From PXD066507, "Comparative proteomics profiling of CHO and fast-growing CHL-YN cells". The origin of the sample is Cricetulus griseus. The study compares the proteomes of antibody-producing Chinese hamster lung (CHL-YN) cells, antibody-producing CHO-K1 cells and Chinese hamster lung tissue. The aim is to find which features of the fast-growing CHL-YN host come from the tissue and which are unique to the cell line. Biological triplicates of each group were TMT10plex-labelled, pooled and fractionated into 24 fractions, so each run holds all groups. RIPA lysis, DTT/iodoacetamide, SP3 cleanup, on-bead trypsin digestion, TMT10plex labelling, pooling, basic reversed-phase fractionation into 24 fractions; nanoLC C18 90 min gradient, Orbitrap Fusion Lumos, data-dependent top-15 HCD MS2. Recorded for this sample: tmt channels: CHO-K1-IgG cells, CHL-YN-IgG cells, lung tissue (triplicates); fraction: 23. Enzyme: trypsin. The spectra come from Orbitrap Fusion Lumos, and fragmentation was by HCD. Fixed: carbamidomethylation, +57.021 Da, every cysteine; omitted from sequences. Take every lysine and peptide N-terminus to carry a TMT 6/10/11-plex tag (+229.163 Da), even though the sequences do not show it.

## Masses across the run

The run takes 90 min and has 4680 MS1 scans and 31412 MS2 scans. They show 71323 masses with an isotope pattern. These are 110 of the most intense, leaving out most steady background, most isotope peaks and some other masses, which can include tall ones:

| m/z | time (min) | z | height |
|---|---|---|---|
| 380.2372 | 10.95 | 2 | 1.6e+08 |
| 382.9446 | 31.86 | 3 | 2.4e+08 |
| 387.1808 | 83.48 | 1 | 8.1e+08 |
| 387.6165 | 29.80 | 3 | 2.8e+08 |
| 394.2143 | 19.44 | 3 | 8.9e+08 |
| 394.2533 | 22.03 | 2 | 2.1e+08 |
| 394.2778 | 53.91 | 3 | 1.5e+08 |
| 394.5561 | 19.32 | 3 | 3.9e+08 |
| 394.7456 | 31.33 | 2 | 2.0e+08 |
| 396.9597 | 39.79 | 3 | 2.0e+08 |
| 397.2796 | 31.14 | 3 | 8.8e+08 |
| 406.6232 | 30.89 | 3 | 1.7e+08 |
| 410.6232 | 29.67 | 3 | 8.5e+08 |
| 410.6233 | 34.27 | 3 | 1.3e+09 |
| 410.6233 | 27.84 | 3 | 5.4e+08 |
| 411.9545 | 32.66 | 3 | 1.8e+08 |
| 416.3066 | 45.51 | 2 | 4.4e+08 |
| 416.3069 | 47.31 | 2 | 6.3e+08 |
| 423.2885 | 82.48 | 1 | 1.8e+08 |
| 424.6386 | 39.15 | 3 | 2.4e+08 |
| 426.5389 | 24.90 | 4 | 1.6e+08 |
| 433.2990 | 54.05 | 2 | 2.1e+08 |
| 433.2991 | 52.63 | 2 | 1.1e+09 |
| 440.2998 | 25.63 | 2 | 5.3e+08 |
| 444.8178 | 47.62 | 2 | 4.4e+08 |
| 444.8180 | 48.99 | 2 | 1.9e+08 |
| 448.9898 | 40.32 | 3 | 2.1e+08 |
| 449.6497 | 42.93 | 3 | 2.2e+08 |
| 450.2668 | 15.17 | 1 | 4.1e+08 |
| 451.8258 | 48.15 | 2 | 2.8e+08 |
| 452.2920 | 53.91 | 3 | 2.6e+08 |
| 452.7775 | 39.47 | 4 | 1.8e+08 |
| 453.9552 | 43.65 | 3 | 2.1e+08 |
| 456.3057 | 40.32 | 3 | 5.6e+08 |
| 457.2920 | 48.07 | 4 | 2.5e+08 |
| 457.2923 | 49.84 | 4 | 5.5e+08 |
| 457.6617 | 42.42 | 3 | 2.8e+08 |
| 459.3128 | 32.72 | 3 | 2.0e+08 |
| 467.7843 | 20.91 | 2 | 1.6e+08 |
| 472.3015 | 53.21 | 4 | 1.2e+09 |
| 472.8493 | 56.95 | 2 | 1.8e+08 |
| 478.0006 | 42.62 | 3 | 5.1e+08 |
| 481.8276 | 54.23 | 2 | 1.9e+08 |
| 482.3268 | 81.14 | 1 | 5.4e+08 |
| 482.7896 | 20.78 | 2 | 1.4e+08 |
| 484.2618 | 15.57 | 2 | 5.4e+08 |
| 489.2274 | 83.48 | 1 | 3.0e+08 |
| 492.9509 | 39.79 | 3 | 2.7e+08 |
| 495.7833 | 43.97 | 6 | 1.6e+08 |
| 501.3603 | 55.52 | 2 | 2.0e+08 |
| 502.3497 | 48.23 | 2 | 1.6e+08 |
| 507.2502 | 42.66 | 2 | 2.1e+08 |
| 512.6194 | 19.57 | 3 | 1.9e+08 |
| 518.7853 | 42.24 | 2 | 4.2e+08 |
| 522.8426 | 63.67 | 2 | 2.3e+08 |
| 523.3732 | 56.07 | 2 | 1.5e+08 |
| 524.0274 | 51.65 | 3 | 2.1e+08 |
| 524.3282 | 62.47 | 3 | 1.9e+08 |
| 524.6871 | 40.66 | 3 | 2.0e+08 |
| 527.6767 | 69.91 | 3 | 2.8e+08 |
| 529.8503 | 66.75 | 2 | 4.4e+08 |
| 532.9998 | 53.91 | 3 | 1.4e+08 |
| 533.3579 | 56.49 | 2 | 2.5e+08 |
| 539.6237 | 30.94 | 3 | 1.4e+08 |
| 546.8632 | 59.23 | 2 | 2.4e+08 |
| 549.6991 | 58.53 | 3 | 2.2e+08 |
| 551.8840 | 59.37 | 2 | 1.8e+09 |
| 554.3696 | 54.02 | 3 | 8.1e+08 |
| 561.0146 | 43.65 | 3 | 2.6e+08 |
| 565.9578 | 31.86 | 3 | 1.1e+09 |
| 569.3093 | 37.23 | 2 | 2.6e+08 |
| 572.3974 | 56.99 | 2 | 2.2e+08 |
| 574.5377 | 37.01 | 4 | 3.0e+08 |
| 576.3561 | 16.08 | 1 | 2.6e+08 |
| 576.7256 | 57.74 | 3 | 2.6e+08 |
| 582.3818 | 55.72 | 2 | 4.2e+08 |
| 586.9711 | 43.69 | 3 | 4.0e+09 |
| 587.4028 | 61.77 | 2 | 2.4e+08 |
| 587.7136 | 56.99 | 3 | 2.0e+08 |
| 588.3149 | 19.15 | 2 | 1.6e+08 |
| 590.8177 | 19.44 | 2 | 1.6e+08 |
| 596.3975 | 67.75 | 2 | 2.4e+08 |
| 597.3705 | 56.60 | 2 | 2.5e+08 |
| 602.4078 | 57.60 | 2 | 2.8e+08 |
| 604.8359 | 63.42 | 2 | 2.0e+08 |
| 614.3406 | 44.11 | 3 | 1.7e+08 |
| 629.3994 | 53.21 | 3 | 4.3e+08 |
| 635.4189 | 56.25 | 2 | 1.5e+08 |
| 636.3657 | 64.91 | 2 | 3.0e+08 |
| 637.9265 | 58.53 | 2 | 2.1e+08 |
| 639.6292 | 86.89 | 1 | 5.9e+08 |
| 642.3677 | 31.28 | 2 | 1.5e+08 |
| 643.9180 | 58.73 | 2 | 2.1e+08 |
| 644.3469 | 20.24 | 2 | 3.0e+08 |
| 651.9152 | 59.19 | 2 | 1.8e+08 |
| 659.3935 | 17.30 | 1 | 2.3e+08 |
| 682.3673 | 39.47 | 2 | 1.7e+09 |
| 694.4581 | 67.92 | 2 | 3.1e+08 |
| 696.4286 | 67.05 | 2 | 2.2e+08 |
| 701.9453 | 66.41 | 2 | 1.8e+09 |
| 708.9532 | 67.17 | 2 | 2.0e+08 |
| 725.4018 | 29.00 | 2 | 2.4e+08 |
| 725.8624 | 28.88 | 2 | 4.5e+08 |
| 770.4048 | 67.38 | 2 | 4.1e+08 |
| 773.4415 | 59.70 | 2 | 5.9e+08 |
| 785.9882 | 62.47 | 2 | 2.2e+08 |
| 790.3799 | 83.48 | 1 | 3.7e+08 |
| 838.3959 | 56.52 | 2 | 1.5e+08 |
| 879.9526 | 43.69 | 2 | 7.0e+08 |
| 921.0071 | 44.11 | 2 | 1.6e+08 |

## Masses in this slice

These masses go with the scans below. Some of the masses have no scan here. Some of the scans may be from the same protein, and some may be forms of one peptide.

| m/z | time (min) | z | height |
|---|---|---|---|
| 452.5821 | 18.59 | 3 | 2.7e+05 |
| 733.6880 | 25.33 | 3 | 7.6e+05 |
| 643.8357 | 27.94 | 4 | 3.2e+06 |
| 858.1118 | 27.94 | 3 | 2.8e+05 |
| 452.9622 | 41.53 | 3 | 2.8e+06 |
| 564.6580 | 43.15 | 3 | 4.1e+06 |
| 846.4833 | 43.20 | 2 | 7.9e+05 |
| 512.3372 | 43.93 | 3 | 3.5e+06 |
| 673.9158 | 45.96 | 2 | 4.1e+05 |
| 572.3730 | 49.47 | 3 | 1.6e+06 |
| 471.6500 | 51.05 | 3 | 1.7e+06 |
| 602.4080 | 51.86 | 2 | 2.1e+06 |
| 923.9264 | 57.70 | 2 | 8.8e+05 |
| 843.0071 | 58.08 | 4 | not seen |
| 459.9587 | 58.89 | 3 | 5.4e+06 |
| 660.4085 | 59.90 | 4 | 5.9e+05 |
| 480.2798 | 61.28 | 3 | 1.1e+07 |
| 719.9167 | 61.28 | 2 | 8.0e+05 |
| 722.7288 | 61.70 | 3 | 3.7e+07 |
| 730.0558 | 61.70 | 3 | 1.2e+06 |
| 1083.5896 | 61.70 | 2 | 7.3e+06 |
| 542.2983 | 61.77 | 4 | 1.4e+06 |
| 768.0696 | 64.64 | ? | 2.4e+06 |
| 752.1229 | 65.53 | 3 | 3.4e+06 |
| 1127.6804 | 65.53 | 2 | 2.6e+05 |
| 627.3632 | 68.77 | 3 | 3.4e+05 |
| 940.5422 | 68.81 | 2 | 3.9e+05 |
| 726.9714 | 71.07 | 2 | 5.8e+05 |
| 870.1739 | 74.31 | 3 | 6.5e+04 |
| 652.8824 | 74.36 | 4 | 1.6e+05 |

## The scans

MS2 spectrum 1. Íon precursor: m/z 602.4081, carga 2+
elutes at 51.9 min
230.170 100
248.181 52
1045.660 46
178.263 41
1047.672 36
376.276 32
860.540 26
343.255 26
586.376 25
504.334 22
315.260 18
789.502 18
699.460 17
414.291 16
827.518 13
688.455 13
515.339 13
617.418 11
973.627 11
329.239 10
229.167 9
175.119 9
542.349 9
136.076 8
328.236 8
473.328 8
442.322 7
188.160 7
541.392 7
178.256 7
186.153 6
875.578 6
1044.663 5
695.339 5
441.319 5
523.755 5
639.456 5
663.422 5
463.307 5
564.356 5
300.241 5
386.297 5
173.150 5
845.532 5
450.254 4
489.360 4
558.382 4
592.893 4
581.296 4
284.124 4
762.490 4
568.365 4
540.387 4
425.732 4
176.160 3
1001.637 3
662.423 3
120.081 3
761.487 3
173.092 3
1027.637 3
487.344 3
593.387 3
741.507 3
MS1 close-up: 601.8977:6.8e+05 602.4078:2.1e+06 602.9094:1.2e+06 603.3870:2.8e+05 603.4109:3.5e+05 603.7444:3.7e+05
Sequences that fit: {"VLVVTSK": "90%"}
Source protein: Huntingtin-interacting protein 1 (I79_007259, G3HA18)
Peak annotations:
* 230.170 = intact tag
* 329.239 = b1
* 376.276 = y1
* 442.322 = b2
* 463.307 = y2
* 541.392 = b3
* 564.356 = y3
* 663.422 = y4
* 741.507 = b5
* 762.490 = y5
* 875.578 = y6

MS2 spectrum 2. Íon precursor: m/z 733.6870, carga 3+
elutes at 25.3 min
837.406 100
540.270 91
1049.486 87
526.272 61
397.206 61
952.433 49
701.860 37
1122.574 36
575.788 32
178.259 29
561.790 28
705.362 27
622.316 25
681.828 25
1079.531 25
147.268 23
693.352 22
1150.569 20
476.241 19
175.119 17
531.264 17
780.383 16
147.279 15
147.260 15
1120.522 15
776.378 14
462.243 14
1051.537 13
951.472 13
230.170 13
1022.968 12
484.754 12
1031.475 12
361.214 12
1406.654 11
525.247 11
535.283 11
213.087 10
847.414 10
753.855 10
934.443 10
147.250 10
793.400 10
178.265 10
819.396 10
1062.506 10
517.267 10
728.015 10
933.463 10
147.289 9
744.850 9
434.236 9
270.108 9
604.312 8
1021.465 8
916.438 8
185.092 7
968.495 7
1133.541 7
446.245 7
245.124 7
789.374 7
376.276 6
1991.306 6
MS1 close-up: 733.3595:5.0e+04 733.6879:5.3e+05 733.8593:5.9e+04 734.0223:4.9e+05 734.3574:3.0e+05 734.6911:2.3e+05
Sequences that fit: {"YREDASQAPDGSASTTASR": "99%"}
Source protein: Zinc finger and BTB domain-containing protein 1 (Zbtb1, G3H4Z7)
Peak annotations:
* 175.119 = y1
* 185.092 = internal PD-CO
* 213.087 = internal PD
* 230.170 = intact tag
* 245.124 = y2-NH3
* 270.108 = internal PDG
* 397.206 = b4++
* 434.236 = y4
* 476.241 = b6++
* 517.267 = y5-H2O
* 525.247 = y11++
* 531.264 = b7-H2O++
* 535.283 = y5
* 540.270 = b7++
* 575.788 = b8++
* 622.316 = y6
* 681.828 = b10++
* 693.352 = y7
* 728.015 = precursor-NH3+++
* 744.850 = b12-H2O++
* 753.855 = b12++
* 776.378 = b4-NH3
* 780.383 = y8
* 789.374 = b13++
* 793.400 = b4
* 819.396 = y9-H2O
* 837.406 = y9
* 847.414 = b5-NH3
* 933.463 = b6-H2O
* 934.443 = b6-NH3
* 951.472 = b6
* 952.433 = y10
* 1031.475 = y11-H2O
* 1049.486 = y11
* 1051.537 = a7
* 1062.506 = b7-NH3
* 1079.531 = b7
* 1120.522 = y12
* 1122.574 = a8
* 1133.541 = b8-NH3
* 1150.569 = b8
* 1406.654 = y15

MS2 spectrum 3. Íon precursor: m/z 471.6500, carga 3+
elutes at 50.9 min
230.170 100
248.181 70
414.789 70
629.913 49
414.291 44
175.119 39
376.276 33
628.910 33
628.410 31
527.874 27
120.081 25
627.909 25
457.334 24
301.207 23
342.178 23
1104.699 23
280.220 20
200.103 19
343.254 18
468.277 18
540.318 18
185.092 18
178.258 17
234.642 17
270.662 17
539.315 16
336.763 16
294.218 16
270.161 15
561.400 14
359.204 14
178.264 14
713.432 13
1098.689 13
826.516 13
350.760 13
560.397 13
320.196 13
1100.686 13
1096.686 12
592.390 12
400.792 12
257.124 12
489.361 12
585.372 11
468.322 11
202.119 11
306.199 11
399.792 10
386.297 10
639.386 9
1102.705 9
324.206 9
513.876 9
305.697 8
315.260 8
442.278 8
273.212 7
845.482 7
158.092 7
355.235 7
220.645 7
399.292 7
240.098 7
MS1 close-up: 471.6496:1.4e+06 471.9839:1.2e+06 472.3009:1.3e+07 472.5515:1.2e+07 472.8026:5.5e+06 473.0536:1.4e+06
Sequences that fit: {"KIQLLPSR": "98%"}
Source protein: Huntingtin-interacting protein 1 (I79_007259, G3HA18)
Peak annotations:
* 158.092 = y1-NH3
* 175.119 = y1
* 230.170 = intact tag
* 294.218 = b1++
* 342.178 = y3-NH3
* 350.760 = b2++
* 355.235 = internal IQL
* 359.204 = y3
* 414.789 = b3++
* 468.322 = internal IQLL
* 527.874 = b5++
* 585.372 = y5
* 713.432 = y6
* 826.516 = y7

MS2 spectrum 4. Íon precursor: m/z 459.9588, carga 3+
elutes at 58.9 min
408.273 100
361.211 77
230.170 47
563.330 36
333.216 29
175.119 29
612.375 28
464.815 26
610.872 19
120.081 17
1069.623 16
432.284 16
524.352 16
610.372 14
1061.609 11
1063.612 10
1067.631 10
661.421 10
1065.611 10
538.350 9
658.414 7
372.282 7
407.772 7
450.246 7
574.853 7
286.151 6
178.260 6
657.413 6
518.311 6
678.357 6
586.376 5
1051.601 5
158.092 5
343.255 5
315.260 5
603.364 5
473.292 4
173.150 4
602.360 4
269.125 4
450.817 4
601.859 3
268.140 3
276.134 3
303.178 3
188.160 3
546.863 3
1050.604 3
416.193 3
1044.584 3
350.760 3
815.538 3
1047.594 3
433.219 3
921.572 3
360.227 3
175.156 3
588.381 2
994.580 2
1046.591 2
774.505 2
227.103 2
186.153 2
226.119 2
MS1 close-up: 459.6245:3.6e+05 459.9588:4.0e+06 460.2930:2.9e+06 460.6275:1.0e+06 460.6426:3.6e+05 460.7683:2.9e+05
Sequences that fit: {"LKDLFQR": "99%"}
Source protein: Huntingtin-interacting protein 1 (I79_007259, G3HA18)
Peak annotations:
* 120.081 = F immonium
* 158.092 = y1-NH3
* 175.119 = y1
* 230.170 = intact tag
* 286.151 = y2-NH3
* 303.178 = y2
* 315.260 = a1
* 343.255 = b1
* 350.760 = b2++
* 408.273 = b3++
* 433.219 = y3-NH3
* 450.246 = y3
* 464.815 = b4++
* 518.311 = y6++
* 538.350 = b5++
* 563.330 = y4
* 586.376 = internal KDL
* 678.357 = y5
* 815.538 = b3

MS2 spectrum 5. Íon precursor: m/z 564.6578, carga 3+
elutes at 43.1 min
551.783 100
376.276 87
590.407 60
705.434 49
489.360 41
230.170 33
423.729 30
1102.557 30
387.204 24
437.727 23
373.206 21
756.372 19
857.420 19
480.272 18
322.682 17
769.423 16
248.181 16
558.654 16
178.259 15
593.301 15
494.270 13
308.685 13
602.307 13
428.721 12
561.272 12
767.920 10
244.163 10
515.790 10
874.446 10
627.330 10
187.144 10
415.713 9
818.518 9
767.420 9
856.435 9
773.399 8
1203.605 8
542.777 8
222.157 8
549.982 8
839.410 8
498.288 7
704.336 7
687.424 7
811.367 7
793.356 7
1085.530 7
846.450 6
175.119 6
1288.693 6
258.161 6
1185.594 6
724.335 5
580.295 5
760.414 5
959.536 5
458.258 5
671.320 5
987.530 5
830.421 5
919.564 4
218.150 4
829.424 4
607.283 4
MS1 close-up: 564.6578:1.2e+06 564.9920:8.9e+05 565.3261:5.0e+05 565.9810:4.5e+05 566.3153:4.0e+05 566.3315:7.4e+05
Sequences that fit: {"REEETLDTIK": "99%"}
Source protein: RNA helicase (LOC100766941, G3IG25)
Peak annotations:
* 230.170 = intact tag
* 258.161 = b2++
* 322.682 = b3++
* 376.276 = y1
* 387.204 = b4++
* 428.721 = b5-H2O++
* 437.727 = b5++
* 489.360 = y2
* 494.270 = b6++
* 498.288 = b2-NH3
* 542.777 = b7-H2O++
* 551.783 = b7++
* 558.654 = precursor-H2O+++
* 590.407 = y3
* 593.301 = b8-H2O++
* 602.307 = b8++
* 627.330 = b3-NH3
* 687.424 = y4-H2O
* 705.434 = y4
* 756.372 = b4-NH3
* 773.399 = b4
* 818.518 = y5
* 846.450 = a5
* 856.435 = b5-H2O
* 857.420 = b5-NH3
* 874.446 = b5
* 919.564 = y6
* 959.536 = a6
* 987.530 = b6
* 1085.530 = b7-NH3
* 1102.557 = b7
* 1185.594 = b8-H2O
* 1203.605 = b8
* 1288.693 = y9-H2O

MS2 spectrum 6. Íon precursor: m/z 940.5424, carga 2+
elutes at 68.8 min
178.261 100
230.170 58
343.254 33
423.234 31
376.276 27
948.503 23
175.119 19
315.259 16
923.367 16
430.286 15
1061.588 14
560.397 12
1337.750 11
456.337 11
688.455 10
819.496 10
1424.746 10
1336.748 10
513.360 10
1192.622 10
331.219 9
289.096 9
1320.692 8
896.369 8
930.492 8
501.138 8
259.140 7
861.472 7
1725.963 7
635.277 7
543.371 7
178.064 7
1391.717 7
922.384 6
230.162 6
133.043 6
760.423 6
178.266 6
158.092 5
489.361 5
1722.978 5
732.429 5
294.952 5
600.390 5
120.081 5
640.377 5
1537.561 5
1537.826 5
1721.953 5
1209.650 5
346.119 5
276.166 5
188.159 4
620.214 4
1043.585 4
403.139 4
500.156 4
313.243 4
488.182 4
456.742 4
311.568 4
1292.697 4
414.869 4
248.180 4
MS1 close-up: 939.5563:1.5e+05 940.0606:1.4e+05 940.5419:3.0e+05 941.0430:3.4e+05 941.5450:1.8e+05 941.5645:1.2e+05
Sequences that fit: {"ILGSCTSLMQAIK": "99%"}
Source protein: Huntingtin-interacting protein 1 (I79_007259, G3HA18)
Peak annotations:
* 133.043 = C(cam) immonium
* 230.170 = intact tag
* 315.259 = a1
* 343.254 = b1
* 376.276 = y1
* 456.337 = b2
* 489.361 = y2
* 513.360 = b3
* 543.371 = y3-NH3
* 560.397 = y3
* 600.390 = b4
* 688.455 = y4
* 732.429 = a5
* 760.423 = b5
* 819.496 = y5
* 861.472 = b6
* 930.492 = b7-H2O
* 948.503 = b7
* 1043.585 = b8-H2O
* 1061.588 = b8
* 1192.622 = b9
* 1292.697 = a10
* 1320.692 = b10
* 1391.717 = b11
* 1424.746 = y11
* 1537.826 = y12

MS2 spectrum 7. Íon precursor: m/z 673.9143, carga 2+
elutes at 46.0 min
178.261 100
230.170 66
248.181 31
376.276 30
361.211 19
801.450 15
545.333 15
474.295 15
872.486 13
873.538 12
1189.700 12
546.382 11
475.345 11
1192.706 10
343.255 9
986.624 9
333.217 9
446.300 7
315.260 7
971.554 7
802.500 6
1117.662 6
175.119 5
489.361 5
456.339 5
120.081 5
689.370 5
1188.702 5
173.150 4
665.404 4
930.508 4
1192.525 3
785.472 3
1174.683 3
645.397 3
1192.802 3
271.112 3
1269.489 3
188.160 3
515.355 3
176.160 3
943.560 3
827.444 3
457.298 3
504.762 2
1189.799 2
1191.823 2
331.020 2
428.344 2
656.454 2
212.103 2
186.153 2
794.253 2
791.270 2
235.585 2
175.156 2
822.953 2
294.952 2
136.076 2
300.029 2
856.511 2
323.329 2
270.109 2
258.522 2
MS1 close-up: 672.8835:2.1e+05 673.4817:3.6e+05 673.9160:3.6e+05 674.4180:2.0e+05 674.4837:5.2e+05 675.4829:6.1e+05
Sequences that fit: {"MLAQQAVK": "99%"}
Source protein: Dolichyl-diphosphooligosaccharide--protein glycosyltransferase subunit 2 (Rpn2, A0A9J7G620)
Peak annotations:
* 230.170 = intact tag
* 333.217 = a1
* 361.211 = b1
* 376.276 = y1
* 446.300 = a2
* 474.295 = b2
* 475.345 = y2
* 545.333 = b3
* 546.382 = y3
* 665.404 = precursor-NH3++
* 785.472 = y5-NH3
* 801.450 = b5
* 802.500 = y5
* 856.511 = y6-NH3
* 872.486 = b6
* 873.538 = y6
* 943.560 = a7
* 971.554 = b7
* 986.624 = y7

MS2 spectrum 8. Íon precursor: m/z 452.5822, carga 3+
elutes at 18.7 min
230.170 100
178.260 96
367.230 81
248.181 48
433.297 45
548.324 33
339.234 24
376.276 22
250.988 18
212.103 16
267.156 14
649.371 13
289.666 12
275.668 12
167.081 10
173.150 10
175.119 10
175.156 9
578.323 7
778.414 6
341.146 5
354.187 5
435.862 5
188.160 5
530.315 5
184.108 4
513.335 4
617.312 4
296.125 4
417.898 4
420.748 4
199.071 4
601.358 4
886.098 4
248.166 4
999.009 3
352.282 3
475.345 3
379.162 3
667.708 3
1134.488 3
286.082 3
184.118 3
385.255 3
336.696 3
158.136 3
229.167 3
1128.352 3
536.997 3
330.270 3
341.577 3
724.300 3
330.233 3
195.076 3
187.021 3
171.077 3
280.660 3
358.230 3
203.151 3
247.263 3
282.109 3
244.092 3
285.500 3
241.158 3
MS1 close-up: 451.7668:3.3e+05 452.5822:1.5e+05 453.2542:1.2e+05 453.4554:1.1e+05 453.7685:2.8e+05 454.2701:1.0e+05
Sequences that fit: {"HPNETDGK": "99%"}
Source protein: tRNA-uridine aminocarboxypropyltransferase 1 (Dtwd1, G3IAS1)
Peak annotations:
* 184.118 = b1++
* 230.170 = intact tag
* 280.660 = b3-H2O++
* 289.666 = b3++
* 339.234 = a1
* 341.146 = internal PNE
* 354.187 = b4++
* 367.230 = b1
* 376.276 = y1
* 433.297 = y2
* 530.315 = y3-H2O
* 548.324 = y3
* 578.323 = b3
* 649.371 = y4
* 778.414 = y5

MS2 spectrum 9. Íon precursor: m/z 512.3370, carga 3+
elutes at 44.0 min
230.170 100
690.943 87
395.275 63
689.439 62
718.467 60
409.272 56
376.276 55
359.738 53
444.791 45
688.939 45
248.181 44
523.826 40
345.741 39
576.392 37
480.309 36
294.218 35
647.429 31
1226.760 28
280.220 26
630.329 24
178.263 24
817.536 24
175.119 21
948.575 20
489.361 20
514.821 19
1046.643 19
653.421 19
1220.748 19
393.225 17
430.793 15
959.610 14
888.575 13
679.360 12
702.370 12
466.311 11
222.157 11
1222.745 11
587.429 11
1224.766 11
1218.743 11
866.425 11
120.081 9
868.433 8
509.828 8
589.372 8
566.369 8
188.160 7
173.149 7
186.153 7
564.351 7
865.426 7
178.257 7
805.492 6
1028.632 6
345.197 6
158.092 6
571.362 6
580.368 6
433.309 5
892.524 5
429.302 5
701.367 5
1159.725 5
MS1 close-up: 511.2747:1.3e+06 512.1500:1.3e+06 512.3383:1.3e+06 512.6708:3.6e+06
Sequences that fit: {"KMVAASIK": "99%"}
Source protein: Bleomycin hydrolase (A0A8C2LWQ4)
Peak annotations:
* 230.170 = intact tag
* 294.218 = b1++
* 359.738 = b2++
* 376.276 = y1
* 409.272 = b3++
* 444.791 = b4++
* 480.309 = b5++
* 489.361 = y2
* 514.821 = b6-H2O++
* 523.826 = b6++
* 571.362 = b7-H2O++
* 576.392 = y3
* 580.368 = b7++
* 587.429 = b1
* 647.429 = y4
* 718.467 = b2
* 817.536 = b3
* 888.575 = b4
* 948.575 = y7
* 959.610 = b5
* 1028.632 = b6-H2O
* 1046.643 = b6
* 1159.725 = b7

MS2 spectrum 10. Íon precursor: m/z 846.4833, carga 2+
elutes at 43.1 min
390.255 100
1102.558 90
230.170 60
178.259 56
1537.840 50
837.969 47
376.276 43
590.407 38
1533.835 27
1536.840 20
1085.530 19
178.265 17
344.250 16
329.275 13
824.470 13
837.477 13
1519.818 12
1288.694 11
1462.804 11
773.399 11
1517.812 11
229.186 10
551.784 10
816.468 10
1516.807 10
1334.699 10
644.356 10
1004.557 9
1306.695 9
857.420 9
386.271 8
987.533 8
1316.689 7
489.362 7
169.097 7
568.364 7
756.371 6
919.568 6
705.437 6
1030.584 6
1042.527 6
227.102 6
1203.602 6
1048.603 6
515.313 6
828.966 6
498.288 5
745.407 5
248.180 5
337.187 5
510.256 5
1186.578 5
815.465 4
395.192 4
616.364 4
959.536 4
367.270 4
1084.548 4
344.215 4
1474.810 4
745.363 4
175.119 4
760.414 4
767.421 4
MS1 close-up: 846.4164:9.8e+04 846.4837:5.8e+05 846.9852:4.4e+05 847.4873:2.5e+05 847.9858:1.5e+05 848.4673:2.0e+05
Same neutral mass as scan 5, in a different charge state and at about the same time. The peaks in common include that scan's b7, b7++, b8, y1, y2, y3, y4 and y6.
Sequences that fit: {"REEETLDTIK": "99%"}
Source protein: RNA helicase (LOC100766941, G3IG25)
Peak annotations:
* 230.170 = intact tag
* 376.276 = y1
* 386.271 = b1
* 489.362 = y2
* 498.288 = b2-NH3
* 515.313 = b2
* 551.784 = b7++
* 590.407 = y3
* 616.364 = a3
* 644.356 = b3
* 705.437 = y4
* 745.407 = a4
* 756.371 = b4-NH3
* 773.399 = b4
* 837.477 = precursor-H2O++
* 837.969 = precursor-NH3++
* 857.420 = b5-NH3
* 919.568 = y6
* 959.536 = a6
* 987.533 = b6
* 1048.603 = y7
* 1084.548 = b7-H2O
* 1085.530 = b7-NH3
* 1102.558 = b7
* 1186.578 = b8-NH3
* 1203.602 = b8
* 1288.694 = y9-H2O
* 1306.695 = y9
* 1316.689 = b9

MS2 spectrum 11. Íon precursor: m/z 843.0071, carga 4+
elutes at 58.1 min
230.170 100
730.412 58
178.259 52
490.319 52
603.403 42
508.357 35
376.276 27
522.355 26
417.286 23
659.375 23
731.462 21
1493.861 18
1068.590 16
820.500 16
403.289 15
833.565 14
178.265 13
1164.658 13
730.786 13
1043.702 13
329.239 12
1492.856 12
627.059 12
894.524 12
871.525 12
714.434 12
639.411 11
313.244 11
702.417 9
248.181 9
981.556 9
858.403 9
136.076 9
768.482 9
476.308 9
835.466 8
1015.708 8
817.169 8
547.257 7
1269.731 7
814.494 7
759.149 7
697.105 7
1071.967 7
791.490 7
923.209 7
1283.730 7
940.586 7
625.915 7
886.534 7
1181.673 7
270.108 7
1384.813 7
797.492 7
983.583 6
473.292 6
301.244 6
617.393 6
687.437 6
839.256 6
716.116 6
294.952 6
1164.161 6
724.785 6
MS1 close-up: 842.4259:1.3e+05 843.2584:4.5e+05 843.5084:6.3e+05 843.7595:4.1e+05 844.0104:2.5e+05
Sequences that fit: no reliable match
Some peaks fit a peptide that may have been co-isolated: VFKPLPHENKPLTLSSYQINK, 4+, precursor 843.26. Ions: y1 376.276, b2 476.308, y2 490.319, y3 603.403, y4 731.462, b3 833.565, y5 894.524, y6 981.556, b5 1043.702, y7 1068.590, y8 1181.673, y11 1492.856

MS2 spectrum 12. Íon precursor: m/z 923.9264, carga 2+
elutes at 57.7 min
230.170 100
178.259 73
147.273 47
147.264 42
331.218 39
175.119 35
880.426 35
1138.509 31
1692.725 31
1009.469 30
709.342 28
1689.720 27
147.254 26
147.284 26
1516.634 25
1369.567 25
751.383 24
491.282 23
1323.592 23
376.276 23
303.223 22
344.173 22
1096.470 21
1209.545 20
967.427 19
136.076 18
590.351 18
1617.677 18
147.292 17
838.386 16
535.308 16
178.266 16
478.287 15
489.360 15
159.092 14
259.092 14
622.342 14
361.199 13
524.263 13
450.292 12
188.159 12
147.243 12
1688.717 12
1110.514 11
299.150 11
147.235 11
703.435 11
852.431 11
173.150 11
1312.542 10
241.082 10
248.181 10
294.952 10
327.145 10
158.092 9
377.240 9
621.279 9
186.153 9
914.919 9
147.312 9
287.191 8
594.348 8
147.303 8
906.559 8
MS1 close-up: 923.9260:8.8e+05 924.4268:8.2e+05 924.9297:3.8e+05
Sequences that fit: {"TFGSEEEEANYWR": "99%"}
Source protein: Nuclear distribution protein nudE homolog 1 isoform X1 (Nde1, G3HFN0)
Peak annotations:
* 136.076 = Y immonium
* 158.092 = y1-NH3
* 159.092 = W immonium
* 175.119 = y1
* 230.170 = intact tag
* 241.082 = internal EE-H2O
* 259.092 = internal EE
* 303.223 = a1
* 331.218 = b1
* 344.173 = y2-NH3
* 361.199 = y2
* 450.292 = a2
* 478.287 = b2
* 524.263 = y3
* 535.308 = b3
* 594.348 = a4
* 621.279 = y4-NH3
* 622.342 = b4
* 709.342 = y5
* 751.383 = b5
* 838.386 = y6
* 852.431 = a6
* 880.426 = b6
* 914.919 = precursor-H2O++
* 967.427 = y7
* 1009.469 = b7
* 1096.470 = y8
* 1110.514 = a8
* 1138.509 = b8
* 1209.545 = b9
* 1312.542 = y10
* 1323.592 = b10
* 1369.567 = y11
* 1516.634 = y12

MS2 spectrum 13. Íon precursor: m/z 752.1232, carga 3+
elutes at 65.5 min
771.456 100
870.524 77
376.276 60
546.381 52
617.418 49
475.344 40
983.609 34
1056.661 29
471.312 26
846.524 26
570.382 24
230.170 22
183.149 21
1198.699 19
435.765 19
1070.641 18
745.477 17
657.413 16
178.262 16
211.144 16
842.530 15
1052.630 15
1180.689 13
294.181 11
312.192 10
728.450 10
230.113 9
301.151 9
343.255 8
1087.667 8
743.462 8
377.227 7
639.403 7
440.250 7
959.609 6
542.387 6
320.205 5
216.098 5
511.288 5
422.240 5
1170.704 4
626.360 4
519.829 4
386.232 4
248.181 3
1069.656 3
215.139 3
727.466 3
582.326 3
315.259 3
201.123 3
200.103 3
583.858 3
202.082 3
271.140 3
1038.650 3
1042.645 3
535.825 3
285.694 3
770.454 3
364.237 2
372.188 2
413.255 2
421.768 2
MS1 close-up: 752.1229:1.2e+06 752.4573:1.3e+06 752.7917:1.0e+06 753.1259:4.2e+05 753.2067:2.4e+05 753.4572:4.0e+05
Sequences that fit: {"LQVSNVLSQPLTQAAVK": "99%"}
Source protein: Dolichyl-diphosphooligosaccharide--protein glycosyltransferase subunit 2 (Rpn2, A0A9J7G620)
Peak annotations:
* 183.149 = internal PL-CO
* 200.103 = internal QA
* 201.123 = internal LS
* 202.082 = internal SN
* 211.144 = internal PL
* 215.139 = internal LT
* 216.098 = internal SQ
* 230.113 = internal TQ
* 230.170 = intact tag
* 271.140 = internal QAA
* 294.181 = internal PLT-H2O
* 301.151 = internal VSN
* 312.192 = internal PLT
* 315.259 = a1
* 343.255 = b1
* 372.188 = internal TQAA
* 376.276 = y1
* 440.250 = internal QPLT
* 471.312 = b2
* 475.344 = y2
* 511.288 = internal PLTQA
* 519.829 = y8-H2O++
* 542.387 = a3
* 546.381 = y3
* 570.382 = b3
* 582.326 = internal PLTQAA
* 583.858 = y9-H2O++
* 617.418 = y4
* 639.403 = b4-H2O
* 657.413 = b4
* 728.450 = y5-NH3
* 743.462 = a5
* 745.477 = y5
* 771.456 = b5
* 842.530 = a6
* 846.524 = y6
* 870.524 = b6
* 959.609 = y7
* 983.609 = b7
* 1038.650 = y8-H2O
* 1042.645 = a8
* 1052.630 = b8-H2O
* 1056.661 = y8
* 1070.641 = b8
* 1170.704 = a9
* 1180.689 = b9-H2O
* 1198.699 = b9

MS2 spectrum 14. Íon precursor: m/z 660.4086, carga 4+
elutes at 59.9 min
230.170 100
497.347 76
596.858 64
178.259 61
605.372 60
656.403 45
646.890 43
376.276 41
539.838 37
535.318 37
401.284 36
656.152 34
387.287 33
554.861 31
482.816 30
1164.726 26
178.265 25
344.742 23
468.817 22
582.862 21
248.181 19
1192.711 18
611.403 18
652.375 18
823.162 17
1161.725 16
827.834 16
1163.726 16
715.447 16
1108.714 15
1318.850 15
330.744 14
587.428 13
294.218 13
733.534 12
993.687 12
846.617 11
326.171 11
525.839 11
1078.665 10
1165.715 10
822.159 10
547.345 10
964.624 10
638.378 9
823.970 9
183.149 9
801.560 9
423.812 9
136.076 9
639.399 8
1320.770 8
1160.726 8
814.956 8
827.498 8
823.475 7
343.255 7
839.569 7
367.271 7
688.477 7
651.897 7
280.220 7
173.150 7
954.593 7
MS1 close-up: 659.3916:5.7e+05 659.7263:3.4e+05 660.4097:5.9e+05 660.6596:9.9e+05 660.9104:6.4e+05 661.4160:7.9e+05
Sequences that fit: {"KTLYNNQPIDFLKK": "99%"}
Source protein: Bleomycin hydrolase (A0A8C2LWQ4)
Peak annotations:
* 136.076 = Y immonium
* 230.170 = intact tag
* 294.218 = b1++
* 326.171 = internal PID
* 344.742 = b2++
* 367.271 = y2++
* 376.276 = y1
* 401.284 = b3++
* 423.812 = y3++
* 482.816 = b4++
* 497.347 = y4++
* 539.838 = b5++
* 554.861 = y5++
* 587.428 = b1
* 596.858 = b6++
* 611.403 = y6++
* 652.375 = b7-NH3++
* 656.152 = precursor-NH3++++
* 656.403 = precursor-NH3++++ M+1
* 688.477 = b2
* 715.447 = y8-NH3++
* 733.534 = y2
* 801.560 = b3
* 814.956 = b10-NH3++
* 823.475 = b10++
* 823.970 = b10++ M+1
* 846.617 = y3
* 964.624 = b4
* 993.687 = y4
* 1078.665 = b5
* 1108.714 = y5
* 1192.711 = b6
* 1318.850 = y7
* 1320.770 = b7

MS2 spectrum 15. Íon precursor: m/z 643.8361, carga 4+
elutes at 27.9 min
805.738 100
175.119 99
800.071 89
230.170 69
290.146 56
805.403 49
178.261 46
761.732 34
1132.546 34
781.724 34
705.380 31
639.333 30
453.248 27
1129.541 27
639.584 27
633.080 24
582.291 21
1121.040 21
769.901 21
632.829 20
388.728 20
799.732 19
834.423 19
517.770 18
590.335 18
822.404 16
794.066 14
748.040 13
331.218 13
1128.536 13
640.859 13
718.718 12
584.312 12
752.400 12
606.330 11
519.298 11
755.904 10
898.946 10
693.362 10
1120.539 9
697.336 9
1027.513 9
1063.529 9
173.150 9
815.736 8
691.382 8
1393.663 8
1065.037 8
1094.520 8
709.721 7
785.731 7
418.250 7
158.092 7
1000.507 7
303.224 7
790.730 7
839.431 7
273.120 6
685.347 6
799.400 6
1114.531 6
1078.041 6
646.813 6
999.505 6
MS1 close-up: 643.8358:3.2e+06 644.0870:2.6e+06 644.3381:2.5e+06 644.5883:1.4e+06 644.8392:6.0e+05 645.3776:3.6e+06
Sequences that fit: {"TSTSSEKTEEEEKEDR": "99%"}
Source protein: RNA helicase (LOC100766941, G3IG25)
Peak annotations:
* 158.092 = y1-NH3
* 175.119 = y1
* 230.170 = intact tag
* 273.120 = y2-NH3
* 290.146 = y2
* 303.224 = a1
* 331.218 = b1
* 388.728 = y4++
* 418.250 = b2
* 453.248 = y5++
* 517.770 = y6++
* 519.298 = b3
* 582.291 = y7++
* 584.312 = y10+++
* 590.335 = b7++
* 606.330 = b4
* 639.333 = precursor-H2O++++
* 639.584 = precursor-NH3++++
* 640.859 = b8++
* 646.813 = y8++
* 685.347 = y13+++
* 693.362 = b5
* 697.336 = y9++
* 705.380 = b9++
* 718.718 = b13+++
* 748.040 = y15+++
* 761.732 = b14+++
* 769.901 = b10++
* 800.071 = b15+++
* 822.404 = b6
* 834.423 = b11++
* 898.946 = b12++
* 1027.513 = y13++
* 1078.041 = y14++
* 1393.663 = y9

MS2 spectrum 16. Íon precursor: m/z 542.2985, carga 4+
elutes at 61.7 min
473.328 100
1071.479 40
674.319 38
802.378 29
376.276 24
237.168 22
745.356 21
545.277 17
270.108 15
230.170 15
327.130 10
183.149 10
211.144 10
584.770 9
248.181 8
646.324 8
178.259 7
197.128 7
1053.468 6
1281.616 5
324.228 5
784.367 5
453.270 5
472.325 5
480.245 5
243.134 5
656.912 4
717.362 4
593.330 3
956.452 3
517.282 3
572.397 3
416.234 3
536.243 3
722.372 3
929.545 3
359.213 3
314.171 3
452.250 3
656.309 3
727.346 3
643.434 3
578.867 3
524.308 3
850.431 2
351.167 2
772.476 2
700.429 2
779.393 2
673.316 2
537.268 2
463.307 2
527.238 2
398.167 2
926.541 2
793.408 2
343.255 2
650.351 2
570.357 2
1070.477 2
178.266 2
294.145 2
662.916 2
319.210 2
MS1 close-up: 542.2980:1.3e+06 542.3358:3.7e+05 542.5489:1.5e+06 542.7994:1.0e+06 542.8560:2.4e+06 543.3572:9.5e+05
Sequences that fit: {"EGEEAGPGDPLLEAVPK": "99%"}
Source protein: Hsp90 co-chaperone Cdc37 (Cdc37, A0A9J7GWX8)
Peak annotations:
* 183.149 = internal PL-CO
* 197.128 = internal VP
* 211.144 = internal PL
* 230.170 = intact tag
* 237.168 = y2++
* 243.134 = internal LE
* 270.108 = internal PGD
* 314.171 = internal LEA
* 324.228 = internal PLL
* 327.130 = internal GPGD
* 359.213 = b1
* 376.276 = y1
* 416.234 = b2
* 453.270 = internal PLLE
* 473.328 = y2
* 480.245 = internal PGDPL
* 517.282 = a3
* 524.308 = internal PLLEA
* 545.277 = b3
* 572.397 = y3
* 593.330 = internal PGDPLL
* 643.434 = y4
* 646.324 = a4
* 656.309 = b4-H2O
* 674.319 = b4
* 717.362 = a5
* 727.346 = b5-H2O
* 745.356 = b5
* 772.476 = y5
* 784.367 = b6-H2O
* 802.378 = b6
* 956.452 = b8
* 1053.468 = b9-H2O
* 1071.479 = b9
* 1281.616 = b11

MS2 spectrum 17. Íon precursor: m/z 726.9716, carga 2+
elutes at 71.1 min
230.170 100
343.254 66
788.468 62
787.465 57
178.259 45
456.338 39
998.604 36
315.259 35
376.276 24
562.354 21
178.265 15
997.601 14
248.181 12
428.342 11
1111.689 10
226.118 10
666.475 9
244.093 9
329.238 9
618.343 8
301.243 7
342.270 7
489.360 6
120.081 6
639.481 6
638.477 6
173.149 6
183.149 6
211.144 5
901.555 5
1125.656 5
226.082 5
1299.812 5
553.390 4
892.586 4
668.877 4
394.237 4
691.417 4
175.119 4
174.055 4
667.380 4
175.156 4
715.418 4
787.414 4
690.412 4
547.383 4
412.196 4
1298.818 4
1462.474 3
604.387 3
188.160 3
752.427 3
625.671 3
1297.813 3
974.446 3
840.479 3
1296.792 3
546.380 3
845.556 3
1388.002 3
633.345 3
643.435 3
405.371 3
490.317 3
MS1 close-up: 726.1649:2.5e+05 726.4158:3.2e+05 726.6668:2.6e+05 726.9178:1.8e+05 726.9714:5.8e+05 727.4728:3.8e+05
Sequences that fit: {"IIPLPQWK": "99%"}
Source protein: SAGA-associated factor 29 (Sgf29, A0A8C2MBX7)
Peak annotations:
* 230.170 = intact tag
* 315.259 = a1
* 343.254 = b1
* 376.276 = y1
* 394.237 = y4++
* 412.196 = internal PQW
* 428.342 = a2
* 456.338 = b2
* 553.390 = b3
* 562.354 = y2
* 638.477 = a4
* 666.475 = b4
* 690.412 = y3
* 787.465 = y4
* 997.601 = y6

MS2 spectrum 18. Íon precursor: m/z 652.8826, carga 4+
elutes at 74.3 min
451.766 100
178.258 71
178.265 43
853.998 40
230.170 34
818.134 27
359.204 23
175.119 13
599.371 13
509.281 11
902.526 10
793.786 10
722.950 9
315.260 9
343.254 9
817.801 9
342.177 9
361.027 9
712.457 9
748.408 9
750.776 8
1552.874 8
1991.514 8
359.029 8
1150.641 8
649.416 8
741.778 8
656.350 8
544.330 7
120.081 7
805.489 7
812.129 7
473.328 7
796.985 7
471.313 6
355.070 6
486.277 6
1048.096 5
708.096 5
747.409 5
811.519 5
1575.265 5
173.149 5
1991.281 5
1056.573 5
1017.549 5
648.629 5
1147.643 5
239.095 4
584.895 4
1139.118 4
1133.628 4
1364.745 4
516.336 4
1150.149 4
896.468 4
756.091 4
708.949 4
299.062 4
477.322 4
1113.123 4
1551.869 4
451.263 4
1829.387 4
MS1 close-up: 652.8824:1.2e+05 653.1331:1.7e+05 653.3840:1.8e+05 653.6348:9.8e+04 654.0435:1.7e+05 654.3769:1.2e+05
Sequences that fit: {"IQQLVKEFFN[+0.9840]GKEPSR": "99%"}
Source protein: Endoplasmic reticulum chaperone BiP (HSPA5, G3I8R9)
Peak annotations:
* 120.081 = F immonium
* 175.119 = y1
* 230.170 = intact tag
* 315.260 = a1
* 342.177 = y3-NH3
* 343.254 = b1
* 359.204 = y3
* 451.766 = y6++
* 471.313 = b2
* 509.281 = y7++
* 544.330 = internal GKE
* 584.895 = b6++
* 599.371 = b3
* 648.629 = precursor-NH3++++
* 649.416 = b7++
* 656.350 = y9++
* 712.457 = b4
* 722.950 = b8++
* 750.776 = b13+++
* 756.091 = y15+++
* 811.519 = b5
* 812.129 = b15+++
* 853.998 = b10++
* 902.526 = y6
* 1017.549 = y7
* 1133.628 = y15++

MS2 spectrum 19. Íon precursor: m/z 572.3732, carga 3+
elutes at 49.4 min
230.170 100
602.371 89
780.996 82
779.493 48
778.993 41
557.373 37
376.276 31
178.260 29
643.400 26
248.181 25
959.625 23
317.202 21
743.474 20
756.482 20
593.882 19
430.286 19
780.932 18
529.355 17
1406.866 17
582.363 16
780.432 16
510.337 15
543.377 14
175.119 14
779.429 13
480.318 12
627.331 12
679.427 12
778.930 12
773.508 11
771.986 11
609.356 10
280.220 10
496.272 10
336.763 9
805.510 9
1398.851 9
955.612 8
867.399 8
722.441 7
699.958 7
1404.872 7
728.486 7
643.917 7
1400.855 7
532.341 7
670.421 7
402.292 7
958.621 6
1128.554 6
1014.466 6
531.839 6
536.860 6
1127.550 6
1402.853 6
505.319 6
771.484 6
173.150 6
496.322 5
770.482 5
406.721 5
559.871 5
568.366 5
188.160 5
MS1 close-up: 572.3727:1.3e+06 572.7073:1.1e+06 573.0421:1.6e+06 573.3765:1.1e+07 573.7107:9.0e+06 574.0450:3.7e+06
Sequences that fit: {"SIVNIKPEK": "99%"}
Source protein: Hsp90 co-chaperone Cdc37 (Cdc37, A0A9J7GWX8)
Peak annotations:
* 230.170 = intact tag
* 317.202 = b1
* 376.276 = y1
* 402.292 = a2
* 430.286 = b2
* 480.318 = y4++
* 505.319 = y2
* 529.355 = b3
* 536.860 = y5++
* 557.373 = b6++
* 593.882 = y6++
* 602.371 = y3
* 643.400 = b4
* 670.421 = b8++
* 699.958 = y8++
* 728.486 = a5
* 756.482 = b5
* 959.625 = y4

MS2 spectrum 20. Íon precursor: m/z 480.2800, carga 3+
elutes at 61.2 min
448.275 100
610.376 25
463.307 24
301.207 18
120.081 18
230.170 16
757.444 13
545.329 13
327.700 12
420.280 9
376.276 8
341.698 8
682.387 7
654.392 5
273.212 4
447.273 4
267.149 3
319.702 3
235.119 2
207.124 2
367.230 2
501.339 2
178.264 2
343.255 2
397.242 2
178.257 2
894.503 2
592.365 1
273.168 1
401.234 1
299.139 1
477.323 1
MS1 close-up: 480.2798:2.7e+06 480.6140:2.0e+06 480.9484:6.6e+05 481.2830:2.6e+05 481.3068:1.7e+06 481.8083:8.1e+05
Sequences that fit: {"AFPHFFSK": "99%"}
Source protein: Cytochrome b-c1 complex subunit 8 (LOC100763175, A0A3L7GN27)
Peak annotations:
* 120.081 = F immonium
* 207.124 = internal PH-CO
* 230.170 = intact tag
* 235.119 = internal PH
* 273.212 = a1
* 301.207 = b1
* 341.698 = b4++
* 376.276 = y1
* 420.280 = a2
* 448.275 = b2
* 463.307 = y2
* 545.329 = b3
* 592.365 = y3-H2O
* 610.376 = y3
* 654.392 = a4
* 682.387 = b4
* 757.444 = y4
* 894.503 = y5

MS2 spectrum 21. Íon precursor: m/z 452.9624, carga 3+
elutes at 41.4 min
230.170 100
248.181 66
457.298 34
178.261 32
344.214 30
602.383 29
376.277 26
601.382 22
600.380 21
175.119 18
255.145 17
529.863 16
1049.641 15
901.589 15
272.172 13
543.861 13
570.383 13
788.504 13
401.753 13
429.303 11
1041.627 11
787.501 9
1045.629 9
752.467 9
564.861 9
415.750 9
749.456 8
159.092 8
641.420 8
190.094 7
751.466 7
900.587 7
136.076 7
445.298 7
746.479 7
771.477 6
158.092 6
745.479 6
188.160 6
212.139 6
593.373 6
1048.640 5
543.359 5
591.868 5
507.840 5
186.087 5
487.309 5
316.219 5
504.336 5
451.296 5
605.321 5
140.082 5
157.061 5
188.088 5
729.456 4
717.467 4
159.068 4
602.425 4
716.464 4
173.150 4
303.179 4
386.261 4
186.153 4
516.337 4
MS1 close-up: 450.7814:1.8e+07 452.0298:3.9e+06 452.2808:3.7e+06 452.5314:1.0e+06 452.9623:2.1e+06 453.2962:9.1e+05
Sequences that fit: {"NILASKPR": "99%"}
Source protein: Anti-silencing function 1B histone chaperone (Asf1b, G3HD13)
Peak annotations:
* 158.092 = y1-NH3
* 175.119 = y1
* 230.170 = intact tag
* 255.145 = y2-NH3
* 272.172 = y2
* 316.219 = a1
* 344.214 = b1
* 429.303 = a2
* 457.298 = b2
* 516.337 = internal ASK
* 543.359 = b6++
* 570.383 = b3
* 641.420 = b4
* 716.464 = y4
* 787.501 = y5
* 900.587 = y6

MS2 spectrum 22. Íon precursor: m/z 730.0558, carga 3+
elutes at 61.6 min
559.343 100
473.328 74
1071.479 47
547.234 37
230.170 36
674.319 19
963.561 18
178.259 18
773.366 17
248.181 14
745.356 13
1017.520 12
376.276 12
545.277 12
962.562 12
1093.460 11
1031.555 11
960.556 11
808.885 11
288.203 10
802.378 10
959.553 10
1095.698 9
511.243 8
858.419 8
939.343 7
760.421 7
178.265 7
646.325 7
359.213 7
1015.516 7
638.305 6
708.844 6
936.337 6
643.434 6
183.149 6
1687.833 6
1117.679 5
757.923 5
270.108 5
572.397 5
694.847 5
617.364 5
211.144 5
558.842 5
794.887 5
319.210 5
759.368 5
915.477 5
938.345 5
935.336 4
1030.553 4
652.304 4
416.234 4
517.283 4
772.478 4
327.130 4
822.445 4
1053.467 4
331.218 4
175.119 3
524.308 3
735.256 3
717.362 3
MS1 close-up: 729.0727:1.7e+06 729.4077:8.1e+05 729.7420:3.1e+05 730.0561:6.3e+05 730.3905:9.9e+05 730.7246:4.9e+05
Against scan 16, the neutral mass is about 21.98 Da heavier. Recurring here: that scan's b4, b5, b6, y1, y2, y3, y4 and y5. Shifted by that mass: scan 16's b9 to 1093.460.
Sequences that fit: {"EGEEAGPGDPLLEAVPK and a sodium ion in place of a proton (+21.982 Da), position not fixed by the fragments": "90%"}
Source protein: Hsp90 co-chaperone Cdc37 (Cdc37, A0A9J7GWX8)
Peak annotations:
* 230.170 = intact tag
* 331.218 = a1
* 359.213 = b1
* 376.276 = y1
* 416.234 = b2
* 473.328 = y2
* 517.283 = a3
* 524.308 = internal PLLEA
* 545.277 = b3
* 572.397 = y3
* 643.434 = y4
* 646.325 = a4
* 674.319 = b4
* 717.362 = a5
* 745.356 = b5
* 757.923 = y13++
* 772.478 = y5
* 802.378 = b6
* 822.445 = y14++
* 915.477 = y16++
* 1093.460 = b9
* 1095.698 = y8

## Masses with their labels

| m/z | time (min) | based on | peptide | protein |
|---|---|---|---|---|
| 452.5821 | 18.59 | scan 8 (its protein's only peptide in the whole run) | HPNETDGK | Dtwd1 (rests on one peptide) |
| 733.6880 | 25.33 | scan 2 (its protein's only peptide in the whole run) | YREDASQAPDGSASTTASR | Zbtb1 (rests on one peptide) |
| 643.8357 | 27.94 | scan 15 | TSTSSEKTEEEEKEDR | RNA helicase (G3IG25) |
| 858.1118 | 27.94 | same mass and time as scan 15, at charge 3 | TSTSSEKTEEEEKEDR | RNA helicase (G3IG25) |
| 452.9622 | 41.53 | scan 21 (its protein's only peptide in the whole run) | NILASKPR | Asf1b (rests on one peptide) |
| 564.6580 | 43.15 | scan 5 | REEETLDTIK | RNA helicase (G3IG25) |
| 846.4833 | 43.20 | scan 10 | REEETLDTIK | RNA helicase (G3IG25) |
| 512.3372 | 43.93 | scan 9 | KMVAASIK | Bleomycin hydrolase (A0A8C2LWQ4) |
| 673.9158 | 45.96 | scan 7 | MLAQQAVK | Rpn2 |
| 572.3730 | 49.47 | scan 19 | SIVNIKPEK | Cdc37 |
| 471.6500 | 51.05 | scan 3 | KIQLLPSR | Huntingtin-interacting protein 1 (G3HA18) |
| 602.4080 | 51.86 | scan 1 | VLVVTSK | Huntingtin-interacting protein 1 (G3HA18) |
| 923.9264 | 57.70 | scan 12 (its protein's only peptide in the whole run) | TFGSEEEEANYWR | Nde1 (rests on one peptide) |
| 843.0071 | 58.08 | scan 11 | unassigned | - |
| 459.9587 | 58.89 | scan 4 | LKDLFQR | Huntingtin-interacting protein 1 (G3HA18) |
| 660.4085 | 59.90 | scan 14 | KTLYNNQPIDFLKK | Bleomycin hydrolase (A0A8C2LWQ4) |
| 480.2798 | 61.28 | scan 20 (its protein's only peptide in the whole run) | AFPHFFSK | Cytochrome b-c1 complex subunit 8 (A0A3L7GN27) (rests on one peptide) |
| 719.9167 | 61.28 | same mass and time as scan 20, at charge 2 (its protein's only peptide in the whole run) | AFPHFFSK | Cytochrome b-c1 complex subunit 8 (A0A3L7GN27) (rests on one peptide) |
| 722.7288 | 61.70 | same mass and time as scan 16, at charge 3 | EGEEAGPGDPLLEAVPK | Cdc37 |
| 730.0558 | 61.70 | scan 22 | EGEEAGPGDPLLEAVPK and a sodium ion in place of a proton (+21.982 Da), position not fixed by the fragments | Cdc37 |
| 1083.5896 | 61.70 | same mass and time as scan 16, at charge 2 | EGEEAGPGDPLLEAVPK | Cdc37 |
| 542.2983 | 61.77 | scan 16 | EGEEAGPGDPLLEAVPK | Cdc37 |
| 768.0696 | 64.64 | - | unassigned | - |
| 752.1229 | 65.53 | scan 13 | LQVSNVLSQPLTQAAVK | Rpn2 |
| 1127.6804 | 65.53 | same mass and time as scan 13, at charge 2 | LQVSNVLSQPLTQAAVK | Rpn2 |
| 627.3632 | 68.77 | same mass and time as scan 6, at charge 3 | ILGSCTSLMQAIK | Huntingtin-interacting protein 1 (G3HA18) |
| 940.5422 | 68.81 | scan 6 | ILGSCTSLMQAIK | Huntingtin-interacting protein 1 (G3HA18) |
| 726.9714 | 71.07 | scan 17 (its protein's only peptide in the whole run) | IIPLPQWK | Sgf29 (rests on one peptide) |
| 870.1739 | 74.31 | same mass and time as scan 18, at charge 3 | IQQLVKEFFN[+0.9840]GKEPSR | HSPA5 |
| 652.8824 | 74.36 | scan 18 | IQQLVKEFFN[+0.9840]GKEPSR | HSPA5 |

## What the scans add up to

- Scans 1, 3, 4 and 6: 4 peptides of Huntingtin-interacting protein 1 (I79_007259, G3HA18). These scans cover residues 313-319, 874-893 and 1331-1338 of its 2050 residues.
- Scans 5, 10 and 15: 2 peptides of RNA helicase (LOC100766941, G3IG25). These scans cover residues 40-55 and 298-307 of its 478 residues.
- Scans 7 and 13: 2 peptides of Dolichyl-diphosphooligosaccharide--protein glycosyltransferase subunit 2 (Rpn2, A0A9J7G620). These scans cover residues 290-306 and 621-628 of its 660 residues.
- Scans 9 and 14: 2 peptides of Bleomycin hydrolase (A0A8C2LWQ4). These scans cover residues 297-317 of its 458 residues.
- Scans 16, 19 and 22: 2 peptides of Hsp90 co-chaperone Cdc37 (Cdc37, A0A9J7GWX8). These scans cover residues 177-185 and 403-419 of its 428 residues.